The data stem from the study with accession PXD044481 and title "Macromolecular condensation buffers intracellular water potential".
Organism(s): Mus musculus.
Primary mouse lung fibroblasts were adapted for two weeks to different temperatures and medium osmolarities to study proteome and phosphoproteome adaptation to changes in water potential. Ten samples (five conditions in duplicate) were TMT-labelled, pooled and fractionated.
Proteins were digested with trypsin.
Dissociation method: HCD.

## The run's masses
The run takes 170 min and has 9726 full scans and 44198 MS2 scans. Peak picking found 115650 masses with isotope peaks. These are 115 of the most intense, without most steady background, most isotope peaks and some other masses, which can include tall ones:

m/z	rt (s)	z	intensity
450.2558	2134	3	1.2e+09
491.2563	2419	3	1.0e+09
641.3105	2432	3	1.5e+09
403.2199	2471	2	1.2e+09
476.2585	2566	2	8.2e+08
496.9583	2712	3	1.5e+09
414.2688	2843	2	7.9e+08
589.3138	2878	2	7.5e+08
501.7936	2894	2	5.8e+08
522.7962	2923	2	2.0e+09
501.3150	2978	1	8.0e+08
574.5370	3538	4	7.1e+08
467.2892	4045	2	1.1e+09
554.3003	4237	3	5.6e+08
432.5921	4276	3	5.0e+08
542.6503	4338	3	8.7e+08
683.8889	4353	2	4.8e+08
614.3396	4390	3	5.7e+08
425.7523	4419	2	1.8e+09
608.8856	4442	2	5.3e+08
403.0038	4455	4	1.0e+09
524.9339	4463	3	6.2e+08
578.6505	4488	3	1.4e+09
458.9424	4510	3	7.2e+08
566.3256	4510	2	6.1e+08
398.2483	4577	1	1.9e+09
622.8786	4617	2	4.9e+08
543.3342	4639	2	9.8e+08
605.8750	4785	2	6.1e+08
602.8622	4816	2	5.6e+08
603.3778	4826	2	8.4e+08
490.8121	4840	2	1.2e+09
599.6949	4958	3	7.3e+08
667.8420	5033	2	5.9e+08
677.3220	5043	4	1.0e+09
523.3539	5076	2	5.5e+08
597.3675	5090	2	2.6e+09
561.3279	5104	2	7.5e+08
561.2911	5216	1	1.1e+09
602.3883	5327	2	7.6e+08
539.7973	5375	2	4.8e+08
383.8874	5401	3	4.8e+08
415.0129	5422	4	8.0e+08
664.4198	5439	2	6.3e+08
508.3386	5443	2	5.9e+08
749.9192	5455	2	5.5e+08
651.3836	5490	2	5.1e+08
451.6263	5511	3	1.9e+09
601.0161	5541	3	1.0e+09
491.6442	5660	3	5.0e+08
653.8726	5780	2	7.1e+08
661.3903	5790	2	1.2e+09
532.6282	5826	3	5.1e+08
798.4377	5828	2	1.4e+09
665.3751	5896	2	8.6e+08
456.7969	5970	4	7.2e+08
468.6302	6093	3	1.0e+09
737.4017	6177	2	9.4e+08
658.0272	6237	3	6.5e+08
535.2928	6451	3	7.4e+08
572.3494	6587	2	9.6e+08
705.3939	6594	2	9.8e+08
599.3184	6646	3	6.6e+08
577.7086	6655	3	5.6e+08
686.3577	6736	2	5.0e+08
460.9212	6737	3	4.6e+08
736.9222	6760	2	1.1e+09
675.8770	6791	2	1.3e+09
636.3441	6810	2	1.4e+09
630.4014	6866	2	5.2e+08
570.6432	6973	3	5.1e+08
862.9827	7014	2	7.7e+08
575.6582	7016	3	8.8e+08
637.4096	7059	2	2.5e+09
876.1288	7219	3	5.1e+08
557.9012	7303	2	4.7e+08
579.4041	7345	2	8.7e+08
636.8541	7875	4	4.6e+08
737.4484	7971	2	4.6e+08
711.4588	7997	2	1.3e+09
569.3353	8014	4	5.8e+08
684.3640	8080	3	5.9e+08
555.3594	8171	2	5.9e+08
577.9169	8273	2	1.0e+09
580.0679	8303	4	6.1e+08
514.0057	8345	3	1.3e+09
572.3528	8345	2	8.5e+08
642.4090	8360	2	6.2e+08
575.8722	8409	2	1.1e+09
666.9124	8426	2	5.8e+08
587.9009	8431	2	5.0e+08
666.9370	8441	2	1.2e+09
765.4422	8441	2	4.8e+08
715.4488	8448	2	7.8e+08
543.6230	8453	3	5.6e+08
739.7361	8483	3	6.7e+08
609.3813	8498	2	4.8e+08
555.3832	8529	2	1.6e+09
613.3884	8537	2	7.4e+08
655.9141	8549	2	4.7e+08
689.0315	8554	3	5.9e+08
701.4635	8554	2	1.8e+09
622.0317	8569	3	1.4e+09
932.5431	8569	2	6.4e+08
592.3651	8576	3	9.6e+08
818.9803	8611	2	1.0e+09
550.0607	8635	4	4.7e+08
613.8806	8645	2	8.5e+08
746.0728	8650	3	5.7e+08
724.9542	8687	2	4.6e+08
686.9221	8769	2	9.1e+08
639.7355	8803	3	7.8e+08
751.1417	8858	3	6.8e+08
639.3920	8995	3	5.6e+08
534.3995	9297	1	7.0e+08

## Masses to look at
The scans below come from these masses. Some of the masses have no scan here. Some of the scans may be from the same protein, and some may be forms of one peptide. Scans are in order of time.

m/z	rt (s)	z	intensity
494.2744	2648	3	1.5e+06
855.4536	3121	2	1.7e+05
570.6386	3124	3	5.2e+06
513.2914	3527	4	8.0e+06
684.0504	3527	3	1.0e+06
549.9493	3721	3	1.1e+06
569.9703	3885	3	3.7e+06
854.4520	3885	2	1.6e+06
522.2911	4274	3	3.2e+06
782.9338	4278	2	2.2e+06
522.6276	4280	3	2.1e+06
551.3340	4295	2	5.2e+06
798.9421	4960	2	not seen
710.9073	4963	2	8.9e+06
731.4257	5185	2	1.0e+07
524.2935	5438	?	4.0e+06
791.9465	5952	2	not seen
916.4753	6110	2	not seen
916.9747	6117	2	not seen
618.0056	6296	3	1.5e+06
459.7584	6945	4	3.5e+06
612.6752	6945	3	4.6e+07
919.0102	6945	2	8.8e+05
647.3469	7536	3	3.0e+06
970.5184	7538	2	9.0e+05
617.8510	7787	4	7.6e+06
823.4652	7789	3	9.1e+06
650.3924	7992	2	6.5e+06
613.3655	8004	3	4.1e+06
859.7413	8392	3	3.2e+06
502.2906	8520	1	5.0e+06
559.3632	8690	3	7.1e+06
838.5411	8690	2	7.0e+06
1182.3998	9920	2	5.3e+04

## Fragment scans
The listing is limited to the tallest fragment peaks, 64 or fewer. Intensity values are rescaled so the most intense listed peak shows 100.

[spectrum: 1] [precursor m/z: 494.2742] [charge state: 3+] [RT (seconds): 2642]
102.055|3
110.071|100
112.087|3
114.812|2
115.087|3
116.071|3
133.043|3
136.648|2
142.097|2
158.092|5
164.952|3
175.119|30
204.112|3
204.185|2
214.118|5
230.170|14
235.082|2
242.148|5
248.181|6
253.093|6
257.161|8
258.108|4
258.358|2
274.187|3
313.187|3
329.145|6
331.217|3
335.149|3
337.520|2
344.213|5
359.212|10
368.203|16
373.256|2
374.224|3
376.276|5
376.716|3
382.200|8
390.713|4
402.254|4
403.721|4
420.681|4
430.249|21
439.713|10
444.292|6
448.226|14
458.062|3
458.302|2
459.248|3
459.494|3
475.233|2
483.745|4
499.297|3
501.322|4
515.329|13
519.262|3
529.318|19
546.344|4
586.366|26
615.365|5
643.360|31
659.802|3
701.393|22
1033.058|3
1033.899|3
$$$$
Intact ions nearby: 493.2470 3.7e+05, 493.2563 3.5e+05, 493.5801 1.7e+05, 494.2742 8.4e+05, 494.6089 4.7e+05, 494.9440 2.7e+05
Putative peptide: (tmt)-EAVNHDAAAVVR
Confidence: secure
Other contenders: -
Peak assignments: 110.071 -> imm(H), 643.360 -> b4+, 175.119 -> y1+, 586.366 -> y6+, 701.393 -> y7+, 430.249 -> b2+, 529.318 -> b3+, 448.226 -> b6++, 230.170 -> tag ion, 515.329 -> y5+, 439.713 -> b6-NH3++, 359.212 -> b1+, 382.200 -> b5-NH3++, 257.161 -> y2-NH3+, 444.292 -> y4+, 253.093 -> internal HD, 329.145 -> internal DAAA, 242.148 -> internal AAV, 158.092 -> y1-NH3+, 214.118 -> internal VN, 615.365 -> a4+, 501.322 -> a3+, 390.713 -> b5++, 483.745 -> b7++, 258.108 -> internal DAA, 402.254 -> a2+, 519.262 -> b8++, 112.087 -> imm(R-NH3), 102.055 -> imm(E), 274.187 -> y2+, 313.187 -> internal AAAV, 331.217 -> a1+, 373.256 -> y3+, 475.233 -> b7-NH3++

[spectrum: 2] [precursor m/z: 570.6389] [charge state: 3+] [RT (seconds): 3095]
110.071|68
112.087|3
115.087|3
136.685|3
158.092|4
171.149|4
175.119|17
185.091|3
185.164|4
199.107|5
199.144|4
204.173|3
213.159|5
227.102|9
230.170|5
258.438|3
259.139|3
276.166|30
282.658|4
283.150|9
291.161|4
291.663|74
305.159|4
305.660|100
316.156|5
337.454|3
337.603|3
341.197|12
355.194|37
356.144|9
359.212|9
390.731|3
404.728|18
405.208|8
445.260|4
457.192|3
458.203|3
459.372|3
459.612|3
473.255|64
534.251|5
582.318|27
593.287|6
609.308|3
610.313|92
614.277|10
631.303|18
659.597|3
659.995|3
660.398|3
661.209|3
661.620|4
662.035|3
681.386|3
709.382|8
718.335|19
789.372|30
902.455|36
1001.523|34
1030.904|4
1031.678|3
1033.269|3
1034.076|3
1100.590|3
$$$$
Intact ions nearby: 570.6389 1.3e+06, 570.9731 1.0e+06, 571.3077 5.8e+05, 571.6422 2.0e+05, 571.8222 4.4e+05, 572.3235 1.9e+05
Putative peptide: (tmt)-ENHVVLASPEETR
Confidence: secure
Other contenders: -
Peak assignments: 305.660 -> b3++, 610.313 -> b3+, 110.071 -> imm(H), 473.255 -> b2+, 355.194 -> b4++, 902.455 -> y8+, 1001.523 -> y9+, 789.372 -> y7+, 276.166 -> y2+, 582.318 -> a3+, 718.335 -> y6+, 631.303 -> y5+, 404.728 -> b5++, 175.119 -> y1+, 614.277 -> y5-NH3+, 356.144 -> internal PEE, 359.212 -> b1+, 227.102 -> internal PE, 709.382 -> b4+, 405.208 -> y3+, 593.287 -> b3-NH3+, 230.170 -> tag ion, 534.251 -> y4+, 316.156 -> y5++, 213.159 -> internal VL, 199.107 -> internal PE-CO, 445.260 -> a2+, 185.164 -> internal VL-CO, 158.092 -> y1-NH3+, 199.144 -> internal VV, 171.149 -> internal VV-CO, 112.087 -> imm(R-NH3), 1100.590 -> y10+, 681.386 -> a4+, 259.139 -> y2-NH3+, 185.091 -> internal SP, 457.192 -> internal PEET

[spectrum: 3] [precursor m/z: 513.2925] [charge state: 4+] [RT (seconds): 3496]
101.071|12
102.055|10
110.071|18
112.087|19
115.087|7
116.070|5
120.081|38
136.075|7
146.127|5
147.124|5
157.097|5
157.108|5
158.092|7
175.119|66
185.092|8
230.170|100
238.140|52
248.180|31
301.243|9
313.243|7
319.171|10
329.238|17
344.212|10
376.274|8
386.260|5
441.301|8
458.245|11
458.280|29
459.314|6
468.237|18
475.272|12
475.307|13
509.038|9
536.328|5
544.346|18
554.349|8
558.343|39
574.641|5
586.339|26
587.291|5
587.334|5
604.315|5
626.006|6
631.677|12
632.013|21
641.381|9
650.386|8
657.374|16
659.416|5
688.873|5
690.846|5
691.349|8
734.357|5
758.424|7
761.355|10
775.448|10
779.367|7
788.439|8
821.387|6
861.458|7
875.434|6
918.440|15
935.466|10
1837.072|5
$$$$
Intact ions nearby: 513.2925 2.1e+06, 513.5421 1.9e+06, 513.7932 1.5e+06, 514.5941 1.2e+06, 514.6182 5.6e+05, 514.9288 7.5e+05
Putative peptide: (tmt)-VEQATK(tmt)PSFESGRR
Confidence: secure
Other contenders: -
Peak assignments: 230.170 -> tag ion, 175.119 -> y1+, 238.140 -> y4++, 558.343 -> b6++, 120.081 -> imm(F), 458.280 -> b2+, 586.339 -> b3+, 112.087 -> imm(R-NH3), 468.237 -> y8++, 329.238 -> b1+, 657.374 -> b4+, 918.440 -> y8-NH3+, 475.272 -> y4+, 101.071 -> imm(Q), 458.245 -> y4-NH3+, 935.466 -> y8+, 102.055 -> imm(E), 509.038 -> precursor-NH3++++, 641.381 -> b8-H2O++, 301.243 -> a1+, 441.301 -> internal TK(tmt)-H2O, 788.439 -> b10++, 185.092 -> internal PS, 650.386 -> b8++, 158.092 -> y1-NH3+, 758.424 -> b5+, 861.458 -> y13++, 821.387 -> y7-NH3+, 459.314 -> internal TK(tmt), 587.291 -> y5-NH3+, 157.097 -> internal PS-CO, 157.108 -> y1-H2O+, 574.641 -> y13+++, 688.873 -> y10-NH3++, 734.357 -> y6-NH3+, 604.315 -> y5+

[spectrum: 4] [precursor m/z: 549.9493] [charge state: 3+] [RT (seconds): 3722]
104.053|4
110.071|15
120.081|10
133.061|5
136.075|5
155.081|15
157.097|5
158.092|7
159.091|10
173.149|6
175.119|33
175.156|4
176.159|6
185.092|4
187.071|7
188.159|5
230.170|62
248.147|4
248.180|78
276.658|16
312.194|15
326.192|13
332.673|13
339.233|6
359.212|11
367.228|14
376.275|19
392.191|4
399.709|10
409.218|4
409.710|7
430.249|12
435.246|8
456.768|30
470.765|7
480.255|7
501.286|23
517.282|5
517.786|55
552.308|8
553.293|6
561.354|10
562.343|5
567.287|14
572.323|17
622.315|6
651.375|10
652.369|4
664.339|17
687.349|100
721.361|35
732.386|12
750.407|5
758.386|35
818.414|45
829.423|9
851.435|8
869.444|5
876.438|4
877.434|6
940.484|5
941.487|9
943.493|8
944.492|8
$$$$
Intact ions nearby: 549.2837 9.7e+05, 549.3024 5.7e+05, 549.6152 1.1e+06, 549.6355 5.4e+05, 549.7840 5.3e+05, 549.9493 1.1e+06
Putative peptide: (tmt)-EAAADAAPGPSASFR selected as M+1
Confidence: secure
Other contenders: -
Peak assignments: 687.349 -> b5+, 230.170 -> tag ion, 818.414 -> y8+, 721.361 -> y7+, 758.386 -> b6+, 175.119 -> y1+, 501.286 -> b3+, 664.339 -> y6+, 572.323 -> b4+, 155.081 -> internal PG, 567.287 -> y5+, 332.673 -> y6++, 430.249 -> b2+, 359.212 -> b1+, 120.081 -> imm(F), 829.423 -> b7+, 158.092 -> y1-NH3+, 480.255 -> y4+, 409.710 -> y8++, 187.071 -> internal AD, 157.097 -> internal PS-CO, 392.191 -> y3-NH3+, 409.218 -> y3+, 185.092 -> internal PS

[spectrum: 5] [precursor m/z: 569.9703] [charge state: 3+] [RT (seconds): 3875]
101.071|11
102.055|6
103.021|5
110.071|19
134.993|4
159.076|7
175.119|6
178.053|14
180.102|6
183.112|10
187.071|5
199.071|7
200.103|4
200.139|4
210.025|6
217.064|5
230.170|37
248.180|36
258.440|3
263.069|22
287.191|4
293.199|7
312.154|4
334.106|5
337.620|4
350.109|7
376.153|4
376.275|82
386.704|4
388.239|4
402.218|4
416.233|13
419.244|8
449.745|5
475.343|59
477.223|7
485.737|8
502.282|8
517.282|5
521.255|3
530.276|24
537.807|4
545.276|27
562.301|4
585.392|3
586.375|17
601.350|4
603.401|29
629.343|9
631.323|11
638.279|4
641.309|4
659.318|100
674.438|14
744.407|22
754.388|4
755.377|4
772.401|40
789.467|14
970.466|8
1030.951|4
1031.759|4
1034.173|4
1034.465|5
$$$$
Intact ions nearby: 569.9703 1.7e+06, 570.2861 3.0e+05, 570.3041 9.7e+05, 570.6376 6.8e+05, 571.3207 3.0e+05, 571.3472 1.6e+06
Putative peptide: (tmt)-GEENLM(ox)DAQVK(tmt)
Confidence: secure
Other contenders: -
Peak assignments: 659.318 -> b4+, 376.275 -> y1+, 475.343 -> y2+, 772.401 -> b5+, 230.170 -> tag ion, 603.401 -> y3+, 545.276 -> b3+, 744.407 -> a5+, 263.069 -> internal M(ox)D, 586.375 -> y3-NH3+, 674.438 -> y4+, 789.467 -> y5+, 416.233 -> b2+, 101.071 -> imm(Q), 631.323 -> a4+, 970.466 -> b7-CH4SO+, 159.076 -> internal DA-CO, 102.055 -> imm(E), 1034.465 -> b7+, 517.282 -> a3+, 187.071 -> internal DA, 334.106 -> internal M(ox)DA, 200.103 -> internal AQ, 376.153 -> internal LM(ox)D, 641.309 -> b4-H2O+, 287.191 -> b1+, 755.377 -> b5-NH3+, 754.388 -> b5-H2O+, 388.239 -> a2+, 585.392 -> y3-H2O+

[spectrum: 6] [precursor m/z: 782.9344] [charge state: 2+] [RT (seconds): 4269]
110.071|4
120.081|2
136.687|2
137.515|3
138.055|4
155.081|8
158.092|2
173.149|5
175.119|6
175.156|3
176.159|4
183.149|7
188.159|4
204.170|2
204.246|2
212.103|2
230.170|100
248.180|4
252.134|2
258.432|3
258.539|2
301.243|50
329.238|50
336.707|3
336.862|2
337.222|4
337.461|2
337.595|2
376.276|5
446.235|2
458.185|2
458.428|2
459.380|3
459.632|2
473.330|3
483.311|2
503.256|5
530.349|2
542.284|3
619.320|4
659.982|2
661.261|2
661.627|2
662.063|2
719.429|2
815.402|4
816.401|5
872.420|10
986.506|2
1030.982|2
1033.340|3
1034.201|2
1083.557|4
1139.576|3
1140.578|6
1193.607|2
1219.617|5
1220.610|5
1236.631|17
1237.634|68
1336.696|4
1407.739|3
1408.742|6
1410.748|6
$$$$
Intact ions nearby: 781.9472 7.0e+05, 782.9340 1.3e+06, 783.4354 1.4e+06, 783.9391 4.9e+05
Putative peptide: (tmt)-VPGPIGPNTGPSSR
Confidence: secure
Other contenders: -
Peak assignments: 230.170 -> tag ion, 301.243 -> a1+, 329.238 -> b1+, 1236.631 -> y13+, 872.420 -> y9+, 175.119 -> y1+, 503.256 -> y5+, 815.402 -> y8+, 1139.576 -> y12+, 483.311 -> b3+, 252.134 -> internal PGP, 446.235 -> y4+, 158.092 -> y1-NH3+

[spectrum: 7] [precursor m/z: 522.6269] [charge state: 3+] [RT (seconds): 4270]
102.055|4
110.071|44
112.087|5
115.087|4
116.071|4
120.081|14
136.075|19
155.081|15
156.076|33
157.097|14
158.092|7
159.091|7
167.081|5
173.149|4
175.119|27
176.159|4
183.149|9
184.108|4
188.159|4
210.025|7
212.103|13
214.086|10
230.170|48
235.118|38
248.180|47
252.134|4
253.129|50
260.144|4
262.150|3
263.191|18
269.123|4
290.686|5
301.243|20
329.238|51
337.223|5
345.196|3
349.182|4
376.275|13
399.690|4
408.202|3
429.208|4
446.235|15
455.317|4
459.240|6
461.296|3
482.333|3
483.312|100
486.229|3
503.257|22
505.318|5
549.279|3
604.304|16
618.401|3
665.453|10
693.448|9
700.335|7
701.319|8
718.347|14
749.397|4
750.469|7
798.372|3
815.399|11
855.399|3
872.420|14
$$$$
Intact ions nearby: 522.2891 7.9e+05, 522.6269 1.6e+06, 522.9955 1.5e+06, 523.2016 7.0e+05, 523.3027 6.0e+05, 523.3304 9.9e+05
Putative peptide: (tmt)-VPGPIGPNTGPSSR selected as M+1
Confidence: secure
Other contenders: -
Peak assignments: 483.312 -> b3+, 329.238 -> b1+, 230.170 -> tag ion, 175.119 -> y1+, 503.257 -> y5+, 301.243 -> a1+, 604.304 -> y6+, 155.081 -> internal PG, 446.235 -> y4+, 718.347 -> y7+, 872.420 -> y9+, 212.103 -> internal PN, 815.399 -> y8+, 665.453 -> a5+, 693.448 -> b5+, 701.319 -> y7-NH3+, 158.092 -> y1-NH3+, 750.469 -> b6+, 700.335 -> y7-H2O+, 112.087 -> imm(R-NH3), 429.208 -> y4-NH3+, 349.182 -> y3+, 399.690 -> y8-NH3++, 455.317 -> a3+, 184.108 -> internal PN-CO, 252.134 -> y5++, 269.123 -> internal GPN, 262.150 -> y2+, 486.229 -> y5-NH3+, 855.399 -> y9-NH3+, 798.372 -> y8-NH3+, 408.202 -> y8++

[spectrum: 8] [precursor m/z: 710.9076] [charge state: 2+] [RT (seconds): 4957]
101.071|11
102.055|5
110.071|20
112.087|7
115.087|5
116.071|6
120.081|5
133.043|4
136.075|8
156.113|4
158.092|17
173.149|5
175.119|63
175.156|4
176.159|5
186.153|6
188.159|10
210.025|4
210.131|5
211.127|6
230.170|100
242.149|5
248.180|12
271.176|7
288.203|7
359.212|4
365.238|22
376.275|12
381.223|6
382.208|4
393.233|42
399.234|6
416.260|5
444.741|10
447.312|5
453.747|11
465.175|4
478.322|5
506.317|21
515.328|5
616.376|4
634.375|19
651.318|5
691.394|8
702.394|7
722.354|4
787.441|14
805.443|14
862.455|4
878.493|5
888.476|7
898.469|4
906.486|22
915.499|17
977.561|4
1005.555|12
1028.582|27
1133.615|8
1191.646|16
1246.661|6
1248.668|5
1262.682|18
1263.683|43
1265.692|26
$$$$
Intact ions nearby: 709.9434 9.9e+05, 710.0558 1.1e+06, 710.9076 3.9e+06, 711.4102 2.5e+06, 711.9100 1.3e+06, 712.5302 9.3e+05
Putative peptide: (tmt)-YLQGNTVQLR
Confidence: secure
Other contenders: -
Peak assignments: 230.170 -> tag ion, 175.119 -> y1+, 393.233 -> b1+, 1028.582 -> y9+, 365.238 -> a1+, 906.486 -> b6+, 506.317 -> b2+, 634.375 -> b3+, 158.092 -> y1-NH3+, 915.499 -> y8+, 787.441 -> y7+, 805.443 -> b5+, 1005.555 -> b7+, 101.071 -> imm(Q), 691.394 -> b4+, 136.075 -> imm(Y), 1133.615 -> b8+, 888.476 -> b6-H2O+, 112.087 -> imm(R-NH3), 271.176 -> y2-NH3+, 702.394 -> precursor-NH3++, 288.203 -> y2+, 399.234 -> y3-NH3+, 478.322 -> a2+, 878.493 -> a6+, 242.149 -> internal LQ, 515.328 -> y4+, 416.260 -> y3+, 898.469 -> y8-NH3+, 977.561 -> a7+, 616.376 -> y5+

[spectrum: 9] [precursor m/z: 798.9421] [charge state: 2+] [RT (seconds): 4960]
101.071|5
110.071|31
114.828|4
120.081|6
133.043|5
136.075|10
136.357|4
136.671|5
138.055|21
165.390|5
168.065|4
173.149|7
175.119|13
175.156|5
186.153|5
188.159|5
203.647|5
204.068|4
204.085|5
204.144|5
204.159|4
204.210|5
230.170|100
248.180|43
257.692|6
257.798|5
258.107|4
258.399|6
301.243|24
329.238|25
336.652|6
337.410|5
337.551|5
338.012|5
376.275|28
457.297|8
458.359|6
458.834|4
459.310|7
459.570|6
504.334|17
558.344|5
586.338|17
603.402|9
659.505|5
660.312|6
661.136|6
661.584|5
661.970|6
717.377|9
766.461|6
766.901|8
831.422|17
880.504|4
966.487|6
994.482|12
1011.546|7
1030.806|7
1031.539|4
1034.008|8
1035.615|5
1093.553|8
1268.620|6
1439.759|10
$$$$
Putative peptide: (tmt)-VQEMNYVQK(tmt)
Confidence: secure
Other contenders: -
Peak assignments: 230.170 -> tag ion, 376.275 -> y1+, 329.238 -> b1+, 301.243 -> a1+, 831.422 -> b5+, 586.338 -> b3+, 504.334 -> y2+, 994.482 -> b6+, 136.075 -> imm(Y), 603.402 -> y3+, 717.377 -> b4+, 457.297 -> b2+, 1093.553 -> b7+, 1011.546 -> y6+, 766.461 -> y4+, 966.487 -> a6+, 558.344 -> a3+, 101.071 -> imm(Q), 880.504 -> y5+

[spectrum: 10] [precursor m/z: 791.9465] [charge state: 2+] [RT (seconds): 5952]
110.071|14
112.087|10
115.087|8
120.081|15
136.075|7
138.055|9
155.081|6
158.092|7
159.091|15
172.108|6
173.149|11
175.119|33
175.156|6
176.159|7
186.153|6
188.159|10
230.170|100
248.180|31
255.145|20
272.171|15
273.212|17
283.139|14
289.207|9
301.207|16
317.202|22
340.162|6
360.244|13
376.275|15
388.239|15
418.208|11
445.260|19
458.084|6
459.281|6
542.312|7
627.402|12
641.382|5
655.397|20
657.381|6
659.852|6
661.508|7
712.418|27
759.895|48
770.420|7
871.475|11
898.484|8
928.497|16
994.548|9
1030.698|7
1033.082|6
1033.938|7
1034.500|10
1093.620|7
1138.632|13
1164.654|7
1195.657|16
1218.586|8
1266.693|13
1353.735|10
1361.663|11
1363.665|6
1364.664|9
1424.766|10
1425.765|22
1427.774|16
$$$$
Putative peptide: (tmt)-SAGPLGPGQVAFPR
Confidence: secure
Other contenders: -
Peak assignments: 230.170 -> tag ion, 175.119 -> y1+, 712.418 -> b6+, 317.202 -> b1+, 655.397 -> b5+, 255.145 -> y2-NH3+, 445.260 -> b3+, 1195.657 -> y12+, 928.497 -> y9+, 120.081 -> imm(F), 388.239 -> b2+, 272.171 -> y2+, 283.139 -> internal PGQ, 1138.632 -> y11+, 360.244 -> a2+, 1266.693 -> y13+, 627.402 -> a5+, 871.475 -> y8+, 112.087 -> imm(R-NH3), 289.207 -> a1+, 994.548 -> b9+, 158.092 -> y1-NH3+, 542.312 -> b4+, 1164.654 -> b11+, 1093.620 -> b10+, 340.162 -> internal GPGQ

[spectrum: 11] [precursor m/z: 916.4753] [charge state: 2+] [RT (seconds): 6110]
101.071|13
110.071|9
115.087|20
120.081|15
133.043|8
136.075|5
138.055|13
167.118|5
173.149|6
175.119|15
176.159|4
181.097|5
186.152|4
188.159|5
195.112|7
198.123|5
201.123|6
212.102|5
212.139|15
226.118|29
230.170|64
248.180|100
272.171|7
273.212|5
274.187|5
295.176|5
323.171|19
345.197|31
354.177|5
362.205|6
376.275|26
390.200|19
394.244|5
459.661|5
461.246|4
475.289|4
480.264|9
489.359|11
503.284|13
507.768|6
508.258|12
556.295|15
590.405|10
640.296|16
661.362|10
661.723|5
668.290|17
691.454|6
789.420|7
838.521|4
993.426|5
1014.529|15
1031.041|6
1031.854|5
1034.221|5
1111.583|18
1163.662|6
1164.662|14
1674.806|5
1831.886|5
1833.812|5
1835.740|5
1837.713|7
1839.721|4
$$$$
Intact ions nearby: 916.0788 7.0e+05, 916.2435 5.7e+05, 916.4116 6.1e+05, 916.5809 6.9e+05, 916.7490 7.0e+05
Putative peptide: (tmt)-DYC(cam)PNNFTTLK(tmt) selected as M+1
Confidence: secure
Other contenders: -
Peak assignments: 230.170 -> tag ion, 345.197 -> b1+, 376.275 -> y1+, 668.290 -> b3+, 640.296 -> a3+, 120.081 -> imm(F), 1164.662 -> y8+ M+1, 508.258 -> b2+, 489.359 -> y2+, 590.405 -> y3+, 480.264 -> a2+, 133.043 -> imm(C(cam)), 1163.662 -> y8+, 691.454 -> y4+, 136.075 -> imm(Y), 993.426 -> b6+, 838.521 -> y5+

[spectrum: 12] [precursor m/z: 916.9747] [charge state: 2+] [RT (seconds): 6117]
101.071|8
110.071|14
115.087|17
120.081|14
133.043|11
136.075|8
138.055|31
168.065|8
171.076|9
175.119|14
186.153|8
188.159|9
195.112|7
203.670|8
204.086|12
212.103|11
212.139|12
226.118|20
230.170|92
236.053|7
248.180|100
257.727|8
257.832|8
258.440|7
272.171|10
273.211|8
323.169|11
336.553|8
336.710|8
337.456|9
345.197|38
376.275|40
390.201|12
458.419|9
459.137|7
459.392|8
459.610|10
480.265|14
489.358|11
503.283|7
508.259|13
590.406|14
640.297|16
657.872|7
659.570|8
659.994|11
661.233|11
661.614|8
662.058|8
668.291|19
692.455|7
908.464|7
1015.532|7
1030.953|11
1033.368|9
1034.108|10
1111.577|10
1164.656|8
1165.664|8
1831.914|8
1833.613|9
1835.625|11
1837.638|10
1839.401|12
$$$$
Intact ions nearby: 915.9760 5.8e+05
Putative peptide: (tmt)-DYC(cam)PNNFTTLK(tmt) selected as M+2
Confidence: favoured
Other contenders: (tmt)-DYC(cam)PN(deam)NFTTLK(tmt) selected as M+1 (outside chance); (tmt)-DYC(cam)PNN(deam)FTTLK(tmt) selected as M+1 (outside chance)
The 1 Da shift has two readings: isotope or deamidation.
Peak assignments (best match): 230.170 -> tag ion, 376.275 -> y1+, 345.197 -> b1+, 668.291 -> b3+, 640.297 -> a3+, 120.081 -> imm(F), 480.265 -> a2+, 590.406 -> y3+, 508.259 -> b2+, 133.043 -> imm(C(cam)), 489.358 -> y2+, 136.075 -> imm(Y)

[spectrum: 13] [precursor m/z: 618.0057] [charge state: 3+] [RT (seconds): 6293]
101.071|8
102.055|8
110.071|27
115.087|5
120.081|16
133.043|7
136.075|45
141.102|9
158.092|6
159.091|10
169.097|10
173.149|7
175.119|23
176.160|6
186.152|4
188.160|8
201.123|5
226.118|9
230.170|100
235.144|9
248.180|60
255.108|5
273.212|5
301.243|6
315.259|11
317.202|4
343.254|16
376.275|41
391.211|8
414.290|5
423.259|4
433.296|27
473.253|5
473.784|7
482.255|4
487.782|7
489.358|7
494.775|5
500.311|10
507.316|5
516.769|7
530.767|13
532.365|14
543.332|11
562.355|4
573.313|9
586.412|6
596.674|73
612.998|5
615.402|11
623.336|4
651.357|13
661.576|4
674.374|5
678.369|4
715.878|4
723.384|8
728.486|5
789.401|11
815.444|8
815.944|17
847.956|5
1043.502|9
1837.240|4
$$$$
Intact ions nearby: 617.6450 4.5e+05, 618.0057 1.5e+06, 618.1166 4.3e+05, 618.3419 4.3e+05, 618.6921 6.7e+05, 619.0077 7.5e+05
Putative peptide: (tmt)-LAEMDRDLM(ox)VGK(tmt)
Confidence: secure
Other contenders: -
Peak assignments: 230.170 -> tag ion, 596.674 -> precursor-CH4SO+++, 376.275 -> y1+, 433.296 -> y2+, 343.254 -> b1+, 532.365 -> y3+, 530.767 -> b7++, 315.259 -> a1+, 789.401 -> b5+, 543.332 -> b3+, 615.402 -> y4-CH4SO+, 1043.502 -> b7-NH3+, 102.055 -> imm(E), 728.486 -> y5-CH4SO+, 674.374 -> b4+, 473.253 -> b6++, 414.290 -> b2+

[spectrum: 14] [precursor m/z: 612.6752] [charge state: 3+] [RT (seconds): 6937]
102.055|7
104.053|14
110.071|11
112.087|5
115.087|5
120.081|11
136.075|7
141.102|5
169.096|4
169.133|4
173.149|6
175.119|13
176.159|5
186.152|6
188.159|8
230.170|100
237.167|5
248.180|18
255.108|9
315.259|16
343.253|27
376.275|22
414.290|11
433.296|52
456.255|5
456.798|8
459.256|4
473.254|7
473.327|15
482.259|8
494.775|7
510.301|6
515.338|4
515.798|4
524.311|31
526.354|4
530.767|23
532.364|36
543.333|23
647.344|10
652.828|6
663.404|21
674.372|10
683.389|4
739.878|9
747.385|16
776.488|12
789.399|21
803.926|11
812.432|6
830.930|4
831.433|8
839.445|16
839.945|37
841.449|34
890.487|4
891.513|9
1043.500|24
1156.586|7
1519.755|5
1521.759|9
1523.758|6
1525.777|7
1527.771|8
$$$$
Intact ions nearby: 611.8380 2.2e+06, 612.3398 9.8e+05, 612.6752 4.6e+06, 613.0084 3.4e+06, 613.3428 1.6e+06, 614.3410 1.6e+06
Against scan 13, the neutral mass is about 15.99 Da lighter. The peaks in common include scan 13's b3+, b4+, b5+, b6++, b7++, y1+, y2+ and y3+.
Putative peptide: (tmt)-LAEMDRDLMVGK(tmt)
Confidence: secure
Other contenders: -
Peak assignments: 230.170 -> tag ion, 433.296 -> y2+, 532.364 -> y3+, 524.311 -> y7++, 343.253 -> b1+, 1043.500 -> b7-NH3+, 530.767 -> b7++, 543.333 -> b3+, 376.275 -> y1+, 663.404 -> y4+, 789.399 -> b5+, 315.259 -> a1+, 747.385 -> y11++, 104.053 -> imm(M), 776.488 -> y5+, 414.290 -> b2+, 674.372 -> b4+, 647.344 -> y9++, 891.513 -> y6+, 473.254 -> b6++, 1156.586 -> b8-NH3+, 102.055 -> imm(E), 652.828 -> b9++, 112.087 -> imm(R-NH3), 515.338 -> a3+, 515.798 -> y7-NH3++

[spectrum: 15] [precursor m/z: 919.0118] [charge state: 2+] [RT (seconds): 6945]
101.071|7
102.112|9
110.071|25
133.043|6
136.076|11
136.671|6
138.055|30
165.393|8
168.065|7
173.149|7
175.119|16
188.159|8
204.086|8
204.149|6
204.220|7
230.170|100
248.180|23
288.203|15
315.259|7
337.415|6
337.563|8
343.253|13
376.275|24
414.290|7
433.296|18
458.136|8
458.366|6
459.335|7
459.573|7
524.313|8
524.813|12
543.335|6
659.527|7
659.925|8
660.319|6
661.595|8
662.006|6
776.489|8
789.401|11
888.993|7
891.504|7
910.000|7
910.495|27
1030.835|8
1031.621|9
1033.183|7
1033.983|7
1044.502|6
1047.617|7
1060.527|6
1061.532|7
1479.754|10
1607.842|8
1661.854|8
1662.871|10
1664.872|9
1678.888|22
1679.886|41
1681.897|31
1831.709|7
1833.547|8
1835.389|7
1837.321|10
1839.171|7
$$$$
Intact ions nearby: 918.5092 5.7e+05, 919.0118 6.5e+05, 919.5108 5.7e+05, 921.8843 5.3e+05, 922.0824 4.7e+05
Putative peptide: (tmt)-LAEMDRDLMVGK(tmt) selected as M+1
Confidence: secure
Other contenders: -
Peak assignments: 230.170 -> tag ion, 910.495 -> precursor-NH3++ M+1, 376.275 -> y1+, 433.296 -> y2+, 343.253 -> b1+, 524.813 -> y7++ M+1, 789.401 -> b5+, 776.489 -> y5+, 524.313 -> y7++, 910.000 -> precursor-NH3++, 1061.532 -> b7+ M+1, 1047.617 -> y7+, 414.290 -> b2+, 315.259 -> a1+, 1060.527 -> b7+, 543.335 -> b3+

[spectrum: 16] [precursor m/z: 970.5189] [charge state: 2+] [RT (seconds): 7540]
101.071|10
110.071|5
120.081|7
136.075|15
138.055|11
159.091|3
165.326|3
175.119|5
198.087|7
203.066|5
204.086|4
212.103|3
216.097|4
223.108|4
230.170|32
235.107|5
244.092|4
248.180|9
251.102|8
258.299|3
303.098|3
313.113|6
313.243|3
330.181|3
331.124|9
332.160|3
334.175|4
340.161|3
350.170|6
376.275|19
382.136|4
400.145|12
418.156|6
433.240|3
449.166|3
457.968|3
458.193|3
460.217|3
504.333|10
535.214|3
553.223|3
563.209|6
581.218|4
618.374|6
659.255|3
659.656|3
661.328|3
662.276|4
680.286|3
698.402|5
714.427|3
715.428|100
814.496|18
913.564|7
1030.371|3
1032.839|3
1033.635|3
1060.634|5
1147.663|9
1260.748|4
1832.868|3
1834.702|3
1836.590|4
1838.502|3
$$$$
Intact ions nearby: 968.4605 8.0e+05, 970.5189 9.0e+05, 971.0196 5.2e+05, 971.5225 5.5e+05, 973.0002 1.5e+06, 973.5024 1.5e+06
Putative peptide: SDQSYVISFVVPNQK(tmt)
Confidence: secure
Other contenders: -
Peak assignments: 715.428 -> y4+, 230.170 -> tag ion, 376.275 -> y1+, 814.496 -> y5+, 136.075 -> imm(Y), 400.145 -> b4-H2O+, 504.333 -> y2+, 101.071 -> imm(Q), 1147.663 -> y8+, 331.124 -> b3+, 251.102 -> internal SY, 120.081 -> imm(F), 913.564 -> y6+, 198.087 -> internal QS-H2O, 418.156 -> b4+, 563.209 -> b5-H2O+, 618.374 -> y3+, 313.113 -> b3-H2O+, 350.170 -> internal SYV, 203.066 -> b2+, 1060.634 -> y7+, 235.107 -> internal SF, 698.402 -> y4-NH3+, 1260.748 -> y9+, 662.276 -> b6-H2O+, 334.175 -> internal SFV, 223.108 -> internal SY-CO, 216.097 -> internal QS, 244.092 -> internal DQ, 581.218 -> b5+, 212.103 -> internal PN, 332.160 -> internal SYV-H2O, 340.161 -> internal PNQ, 553.223 -> a5+, 433.240 -> internal SFVV, 680.286 -> b6+

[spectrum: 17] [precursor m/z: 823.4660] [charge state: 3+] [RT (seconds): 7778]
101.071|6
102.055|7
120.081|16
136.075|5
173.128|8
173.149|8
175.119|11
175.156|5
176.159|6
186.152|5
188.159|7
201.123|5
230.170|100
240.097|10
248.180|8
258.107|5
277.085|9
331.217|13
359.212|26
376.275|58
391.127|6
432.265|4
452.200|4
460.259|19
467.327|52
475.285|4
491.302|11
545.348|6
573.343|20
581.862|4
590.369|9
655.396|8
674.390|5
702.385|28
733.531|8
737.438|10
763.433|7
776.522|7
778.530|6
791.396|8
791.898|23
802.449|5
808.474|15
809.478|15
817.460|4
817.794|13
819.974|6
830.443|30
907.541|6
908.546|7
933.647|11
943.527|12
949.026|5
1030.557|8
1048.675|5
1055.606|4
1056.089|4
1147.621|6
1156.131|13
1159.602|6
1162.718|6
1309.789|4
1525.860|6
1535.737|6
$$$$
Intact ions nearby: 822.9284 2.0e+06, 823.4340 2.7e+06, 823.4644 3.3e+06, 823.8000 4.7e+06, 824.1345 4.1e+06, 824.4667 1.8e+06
Putative peptide: (tmt)-ETLEQLSEFNDSLK(tmt)K(tmt)
Confidence: secure
Other contenders: -
Peak assignments: 230.170 -> tag ion, 376.275 -> y1+, 467.327 -> y4++, 830.443 -> b5+, 702.385 -> b4+, 359.212 -> b1+, 573.343 -> b3+, 460.259 -> b2+, 120.081 -> imm(F), 817.794 -> precursor-NH3+++, 331.217 -> a1+, 943.527 -> b6+, 933.647 -> y4+, 240.097 -> internal EQ-H2O, 655.396 -> y7++, 733.531 -> y2+, 173.128 -> internal LS-CO, 1030.557 -> b7+, 102.055 -> imm(E), 763.433 -> y9++, 1159.602 -> b8+, 101.071 -> imm(Q), 1535.737 -> b11+, 1162.718 -> y6+, 545.348 -> a3+, 1525.860 -> y9+, 819.974 -> y10++, 674.390 -> a4+, 201.123 -> internal LS, 258.107 -> internal EQ, 802.449 -> a5+, 1048.675 -> y5+, 432.265 -> a2+, 1309.789 -> y7+, 581.862 -> y6++, 817.460 -> precursor-H2O+++

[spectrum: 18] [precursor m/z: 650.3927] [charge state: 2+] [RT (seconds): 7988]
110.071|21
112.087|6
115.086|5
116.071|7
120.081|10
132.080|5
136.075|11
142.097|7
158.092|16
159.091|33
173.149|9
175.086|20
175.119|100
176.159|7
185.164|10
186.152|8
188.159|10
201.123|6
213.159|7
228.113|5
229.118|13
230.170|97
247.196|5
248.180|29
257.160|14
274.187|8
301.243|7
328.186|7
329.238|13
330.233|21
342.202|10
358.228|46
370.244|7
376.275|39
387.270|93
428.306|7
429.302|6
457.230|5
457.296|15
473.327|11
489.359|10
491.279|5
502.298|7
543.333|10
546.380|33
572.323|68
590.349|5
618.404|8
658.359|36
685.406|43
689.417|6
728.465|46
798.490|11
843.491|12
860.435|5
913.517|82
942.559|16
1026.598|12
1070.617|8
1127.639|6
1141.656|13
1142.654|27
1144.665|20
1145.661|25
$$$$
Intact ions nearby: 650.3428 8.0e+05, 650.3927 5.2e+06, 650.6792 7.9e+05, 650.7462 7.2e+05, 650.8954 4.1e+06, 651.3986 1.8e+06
Putative peptide: (tmt)-QVDLIDLVR
Confidence: secure
Other contenders: -
Peak assignments: 175.119 -> y1+, 230.170 -> tag ion, 387.270 -> y3+, 913.517 -> b6+, 572.323 -> b3+, 728.465 -> y6+, 358.228 -> b1+, 685.406 -> b4+, 330.233 -> a1+, 158.092 -> y1-NH3+, 942.559 -> y8+, 457.296 -> b2+, 257.160 -> y2-NH3+, 229.118 -> internal DL, 1026.598 -> b7+, 843.491 -> y7+, 798.490 -> b5+, 342.202 -> internal DLI, 185.164 -> internal LV-CO, 274.187 -> y2+, 213.159 -> internal LV, 502.298 -> y4+, 370.244 -> y3-NH3+, 328.186 -> internal VDL, 112.087 -> imm(R-NH3), 429.302 -> a2+, 201.123 -> internal DL-CO, 457.230 -> internal DLID

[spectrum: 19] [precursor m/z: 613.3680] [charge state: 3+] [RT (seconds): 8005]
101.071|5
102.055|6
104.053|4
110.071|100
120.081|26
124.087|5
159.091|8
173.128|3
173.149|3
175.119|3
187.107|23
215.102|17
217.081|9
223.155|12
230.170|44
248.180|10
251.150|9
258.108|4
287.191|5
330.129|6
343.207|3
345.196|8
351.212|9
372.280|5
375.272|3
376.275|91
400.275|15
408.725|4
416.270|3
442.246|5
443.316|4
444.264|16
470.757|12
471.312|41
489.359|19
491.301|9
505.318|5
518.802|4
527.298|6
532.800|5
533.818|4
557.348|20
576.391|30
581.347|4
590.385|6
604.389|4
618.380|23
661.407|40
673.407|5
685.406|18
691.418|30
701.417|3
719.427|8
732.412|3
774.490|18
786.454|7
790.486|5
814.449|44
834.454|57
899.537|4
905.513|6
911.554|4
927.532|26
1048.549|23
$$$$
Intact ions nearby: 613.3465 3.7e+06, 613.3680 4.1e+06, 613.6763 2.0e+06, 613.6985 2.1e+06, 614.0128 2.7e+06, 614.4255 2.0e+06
Putative peptide: (tmt)-DVIQELHIGLDK(tmt)
Confidence: probable
Other contenders: -
Peak assignments: 110.071 -> imm(H), 376.275 -> y1+, 814.449 -> b5+, 230.170 -> tag ion, 661.407 -> y4+, 927.532 -> b6+, 557.348 -> b3+, 774.490 -> y5+, 685.406 -> b4+, 444.264 -> b2+, 223.155 -> internal LH-CO, 491.301 -> y2+, 251.150 -> internal LH, 345.196 -> b1+, 786.454 -> a5+, 102.055 -> imm(E), 532.800 -> b7++, 101.071 -> imm(Q), 604.389 -> y3+, 258.108 -> internal QE, 899.537 -> a6+, 911.554 -> y6+, 416.270 -> a2+

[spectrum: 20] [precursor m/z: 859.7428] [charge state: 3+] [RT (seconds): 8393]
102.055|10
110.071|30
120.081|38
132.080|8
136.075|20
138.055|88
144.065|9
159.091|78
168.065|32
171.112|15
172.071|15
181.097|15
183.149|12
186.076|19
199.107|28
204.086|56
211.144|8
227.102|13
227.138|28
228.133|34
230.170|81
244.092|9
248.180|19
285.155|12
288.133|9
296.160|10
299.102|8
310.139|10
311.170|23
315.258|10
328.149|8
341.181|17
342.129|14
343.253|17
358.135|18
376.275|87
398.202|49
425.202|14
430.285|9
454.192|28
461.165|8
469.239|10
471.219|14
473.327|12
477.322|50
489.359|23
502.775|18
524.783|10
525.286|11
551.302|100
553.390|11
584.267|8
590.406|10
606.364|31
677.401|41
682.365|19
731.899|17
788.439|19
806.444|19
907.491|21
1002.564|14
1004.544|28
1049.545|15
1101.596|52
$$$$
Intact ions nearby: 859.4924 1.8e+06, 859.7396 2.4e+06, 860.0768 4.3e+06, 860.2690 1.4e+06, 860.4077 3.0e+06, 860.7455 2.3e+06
Putative peptide: (ac)-ALNGADVDDFTWEPPTEAETK(tmt)
Confidence: secure
Other contenders: -
Peak assignments: 551.302 -> y8++, 376.275 -> y1+, 230.170 -> tag ion, 159.091 -> imm(W), 1101.596 -> y8+, 477.322 -> y2+, 398.202 -> b4+, 677.401 -> y4+, 120.081 -> imm(F), 228.133 -> internal LN, 606.364 -> y3+, 227.138 -> b2+, 199.107 -> internal PT, 1004.544 -> y7+, 907.491 -> y6+, 806.444 -> y5+, 788.439 -> y5-H2O+, 358.135 -> internal NGAD, 502.775 -> y7++, 341.181 -> b3+, 171.112 -> internal PT-CO, 172.071 -> internal NG, 181.097 -> internal PT-H2O, 425.202 -> internal EPPT, 227.102 -> internal EP, 285.155 -> internal LNG, 296.160 -> internal PPT, 469.239 -> b5+, 310.139 -> internal PTE-H2O, 102.055 -> imm(E), 244.092 -> internal GAD, 288.133 -> internal TW, 328.149 -> internal PTE, 584.267 -> b6+

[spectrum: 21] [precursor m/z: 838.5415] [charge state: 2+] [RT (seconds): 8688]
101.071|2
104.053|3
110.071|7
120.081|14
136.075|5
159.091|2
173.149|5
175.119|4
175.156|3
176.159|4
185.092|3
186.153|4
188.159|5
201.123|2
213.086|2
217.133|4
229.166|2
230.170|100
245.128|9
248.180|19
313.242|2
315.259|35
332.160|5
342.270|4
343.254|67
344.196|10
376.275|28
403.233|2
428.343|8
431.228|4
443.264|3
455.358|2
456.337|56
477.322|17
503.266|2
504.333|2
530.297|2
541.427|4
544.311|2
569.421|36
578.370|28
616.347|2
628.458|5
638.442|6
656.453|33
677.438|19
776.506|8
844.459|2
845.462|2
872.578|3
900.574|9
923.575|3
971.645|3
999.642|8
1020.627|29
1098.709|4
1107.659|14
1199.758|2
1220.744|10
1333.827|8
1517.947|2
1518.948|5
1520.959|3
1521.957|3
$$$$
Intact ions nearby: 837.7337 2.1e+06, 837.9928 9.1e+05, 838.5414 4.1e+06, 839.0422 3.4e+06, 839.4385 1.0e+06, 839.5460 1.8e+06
Putative peptide: (tmt)-IILSPFVVTTK(tmt)
Confidence: secure
Other contenders: -
Peak assignments: 230.170 -> tag ion, 343.254 -> b1+, 456.337 -> b2+, 569.421 -> b3+, 315.259 -> a1+, 656.453 -> b4+, 1020.627 -> y7+, 376.275 -> y1+, 578.370 -> y3+, 677.438 -> y4+, 477.322 -> y2+, 1107.659 -> y8+, 120.081 -> imm(F), 344.196 -> internal PFV, 1220.744 -> y9+, 900.574 -> b6+, 245.128 -> internal PF, 776.506 -> y5+, 1333.827 -> y10+, 999.642 -> b7+, 428.343 -> a2+, 638.442 -> b4-H2O+, 628.458 -> a4+, 332.160 -> internal SPF, 217.133 -> internal PF-CO, 541.427 -> a3+, 1098.709 -> b8+, 431.228 -> internal SPFV, 923.575 -> y6+, 971.645 -> a7+, 872.578 -> a6+, 185.092 -> internal SP, 443.264 -> internal PFVV, 544.311 -> internal PFVVT, 201.123 -> internal LS, 1199.758 -> b9+

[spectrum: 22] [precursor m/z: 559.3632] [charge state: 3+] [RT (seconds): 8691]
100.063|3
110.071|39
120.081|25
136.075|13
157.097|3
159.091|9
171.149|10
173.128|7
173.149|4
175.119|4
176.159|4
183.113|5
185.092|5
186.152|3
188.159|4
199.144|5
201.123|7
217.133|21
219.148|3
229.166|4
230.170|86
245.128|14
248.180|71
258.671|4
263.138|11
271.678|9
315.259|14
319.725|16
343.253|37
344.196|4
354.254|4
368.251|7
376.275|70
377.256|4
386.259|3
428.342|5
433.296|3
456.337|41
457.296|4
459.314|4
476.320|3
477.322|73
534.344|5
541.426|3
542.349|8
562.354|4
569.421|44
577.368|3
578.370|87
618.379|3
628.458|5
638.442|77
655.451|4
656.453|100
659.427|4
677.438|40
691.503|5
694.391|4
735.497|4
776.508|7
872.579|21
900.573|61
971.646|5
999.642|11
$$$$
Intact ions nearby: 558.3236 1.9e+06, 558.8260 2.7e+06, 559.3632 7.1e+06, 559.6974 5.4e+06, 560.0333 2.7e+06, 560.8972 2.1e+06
The same neutral mass as scan 21, in a different charge state and at about the same time. Shared peaks include scan 21's b4+, b6+, b7+, y1+, y2+, y3+, y4+ and y5+.
Putative peptide: (tmt)-IILSPFVVTTK(tmt)
Confidence: secure
Other contenders: -
Peak assignments: 656.453 -> b4+, 578.370 -> y3+, 230.170 -> tag ion, 638.442 -> b4-H2O+, 477.322 -> y2+, 376.275 -> y1+, 900.573 -> b6+, 569.421 -> b3+, 456.337 -> b2+, 677.438 -> y4+, 343.253 -> b1+, 120.081 -> imm(F), 217.133 -> internal PF-CO, 872.579 -> a6+, 315.259 -> a1+, 245.128 -> internal PF, 999.642 -> b7+, 171.149 -> internal VV-CO, 776.508 -> y5+, 173.128 -> internal LS-CO, 201.123 -> internal LS, 183.113 -> internal LS-H2O, 971.646 -> a7+, 185.092 -> internal SP, 428.342 -> a2+, 628.458 -> a4+, 199.144 -> internal VV, 659.427 -> y4-H2O+, 459.314 -> y2-H2O+, 344.196 -> internal PFV, 735.497 -> b5-H2O+, 157.097 -> internal SP-CO, 541.426 -> a3+

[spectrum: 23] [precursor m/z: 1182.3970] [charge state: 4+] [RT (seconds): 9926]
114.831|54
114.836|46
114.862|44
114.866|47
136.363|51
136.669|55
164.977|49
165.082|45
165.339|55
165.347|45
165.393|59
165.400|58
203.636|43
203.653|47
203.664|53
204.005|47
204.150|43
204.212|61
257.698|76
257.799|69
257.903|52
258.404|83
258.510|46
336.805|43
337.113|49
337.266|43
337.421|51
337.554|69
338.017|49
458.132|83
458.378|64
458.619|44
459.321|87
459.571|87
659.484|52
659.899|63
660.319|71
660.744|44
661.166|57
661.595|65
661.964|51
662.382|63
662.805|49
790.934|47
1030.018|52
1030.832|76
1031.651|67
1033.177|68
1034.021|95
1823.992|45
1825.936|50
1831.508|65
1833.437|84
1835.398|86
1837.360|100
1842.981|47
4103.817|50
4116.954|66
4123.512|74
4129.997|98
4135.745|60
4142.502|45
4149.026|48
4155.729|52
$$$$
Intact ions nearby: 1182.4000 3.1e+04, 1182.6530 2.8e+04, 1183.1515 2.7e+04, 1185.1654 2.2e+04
Putative peptide: no reliable match

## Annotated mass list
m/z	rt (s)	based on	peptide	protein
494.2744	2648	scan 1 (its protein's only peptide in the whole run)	(tmt)-EAVNHDAAAVVR	Zwilch (rests on one peptide)
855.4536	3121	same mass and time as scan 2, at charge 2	(tmt)-ENHVVLASPEETR	Vasn
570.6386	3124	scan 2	(tmt)-ENHVVLASPEETR	Vasn
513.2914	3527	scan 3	(tmt)-VEQATK(tmt)PSFESGRR	Rbmxl1 (or a close relative)
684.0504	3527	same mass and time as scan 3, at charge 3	(tmt)-VEQATK(tmt)PSFESGRR	Rbmxl1 (or a close relative)
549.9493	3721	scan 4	(tmt)-EAAADAAPGPSASFR selected as M+1	Gtf3c4
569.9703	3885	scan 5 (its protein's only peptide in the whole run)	(tmt)-GEENLM(ox)DAQVK(tmt)	Cct8 (rests on one peptide)
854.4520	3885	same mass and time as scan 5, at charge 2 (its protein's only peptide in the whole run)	(tmt)-GEENLM(ox)DAQVK(tmt)	Cct8 (rests on one peptide)
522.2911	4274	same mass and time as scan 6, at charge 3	(tmt)-VPGPIGPNTGPSSR	Derpc
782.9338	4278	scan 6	(tmt)-VPGPIGPNTGPSSR	Derpc
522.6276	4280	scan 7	(tmt)-VPGPIGPNTGPSSR selected as M+1	Derpc
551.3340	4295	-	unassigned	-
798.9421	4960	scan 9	(tmt)-VQEMNYVQK(tmt)	Acsl4
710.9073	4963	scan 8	(tmt)-YLQGNTVQLR	Vasn
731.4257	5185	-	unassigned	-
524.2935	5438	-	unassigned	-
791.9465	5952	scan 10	(tmt)-SAGPLGPGQVAFPR	Derpc
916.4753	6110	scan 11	(tmt)-DYC(cam)PNNFTTLK(tmt) selected as M+1	Sh3bp4
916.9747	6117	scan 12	(tmt)-DYC(cam)PNNFTTLK(tmt) selected as M+2 (uncertain)	Sh3bp4
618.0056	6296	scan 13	(tmt)-LAEMDRDLM(ox)VGK(tmt)	Lzic
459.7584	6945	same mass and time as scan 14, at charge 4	(tmt)-LAEMDRDLMVGK(tmt)	Lzic
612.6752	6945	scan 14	(tmt)-LAEMDRDLMVGK(tmt)	Lzic
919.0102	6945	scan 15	(tmt)-LAEMDRDLMVGK(tmt) selected as M+1	Lzic
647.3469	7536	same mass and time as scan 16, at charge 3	SDQSYVISFVVPNQK(tmt)	Acsl4
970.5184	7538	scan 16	SDQSYVISFVVPNQK(tmt)	Acsl4
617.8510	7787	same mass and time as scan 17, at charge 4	(tmt)-ETLEQLSEFNDSLK(tmt)K(tmt)	Lzic
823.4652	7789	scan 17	(tmt)-ETLEQLSEFNDSLK(tmt)K(tmt)	Lzic
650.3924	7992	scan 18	(tmt)-QVDLIDLVR	Gtf3c4
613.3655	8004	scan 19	(tmt)-DVIQELHIGLDK(tmt)	Sh3bp4
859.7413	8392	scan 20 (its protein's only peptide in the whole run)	(ac)-ALNGADVDDFTWEPPTEAETK(tmt)	Znrd2 (rests on one peptide)
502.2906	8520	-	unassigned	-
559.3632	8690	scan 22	(tmt)-IILSPFVVTTK(tmt)	Sh3bp4
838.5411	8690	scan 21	(tmt)-IILSPFVVTTK(tmt)	Sh3bp4
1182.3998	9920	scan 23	unassigned	-

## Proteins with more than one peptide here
- Scans 2 and 8: 2 peptides of Vasorin (Vasn, Q9CZT5). These scans cover residues 316-328 and 484-493 of its 673 residues.
- Scans 4 and 18: 2 peptides of General transcription factor 3C polypeptide 4 (Gtf3c4, Q8BMQ2). These scans cover residues 30-44 and 532-540 of its 817 residues.
- Scans 6, 7 and 10: 2 peptides of Decreased expression in renal and prostate cancer protein (Derpc, P0CG14). These scans cover residues 313-326 and 439-452 of its 533 residues.
- Scans 9 and 16: 2 peptides of Long-chain-fatty-acid--CoA ligase 4 (Acsl4, Q9QUJ7). These scans cover residues 389-397 and 607-621 of its 711 residues.
- Scans 11, 12, 19, 21 and 22: 3 peptides of SH3 domain-binding protein 4 (Sh3bp4, Q921I6). These scans cover residues 65-75, 633-643 and 911-922 of its 962 residues.
- Scans 13, 14, 15 and 17: 2 peptides of Protein LZIC (Lzic, Q8K3C3). These scans cover residues 48-62 and 110-121 of its 190 residues.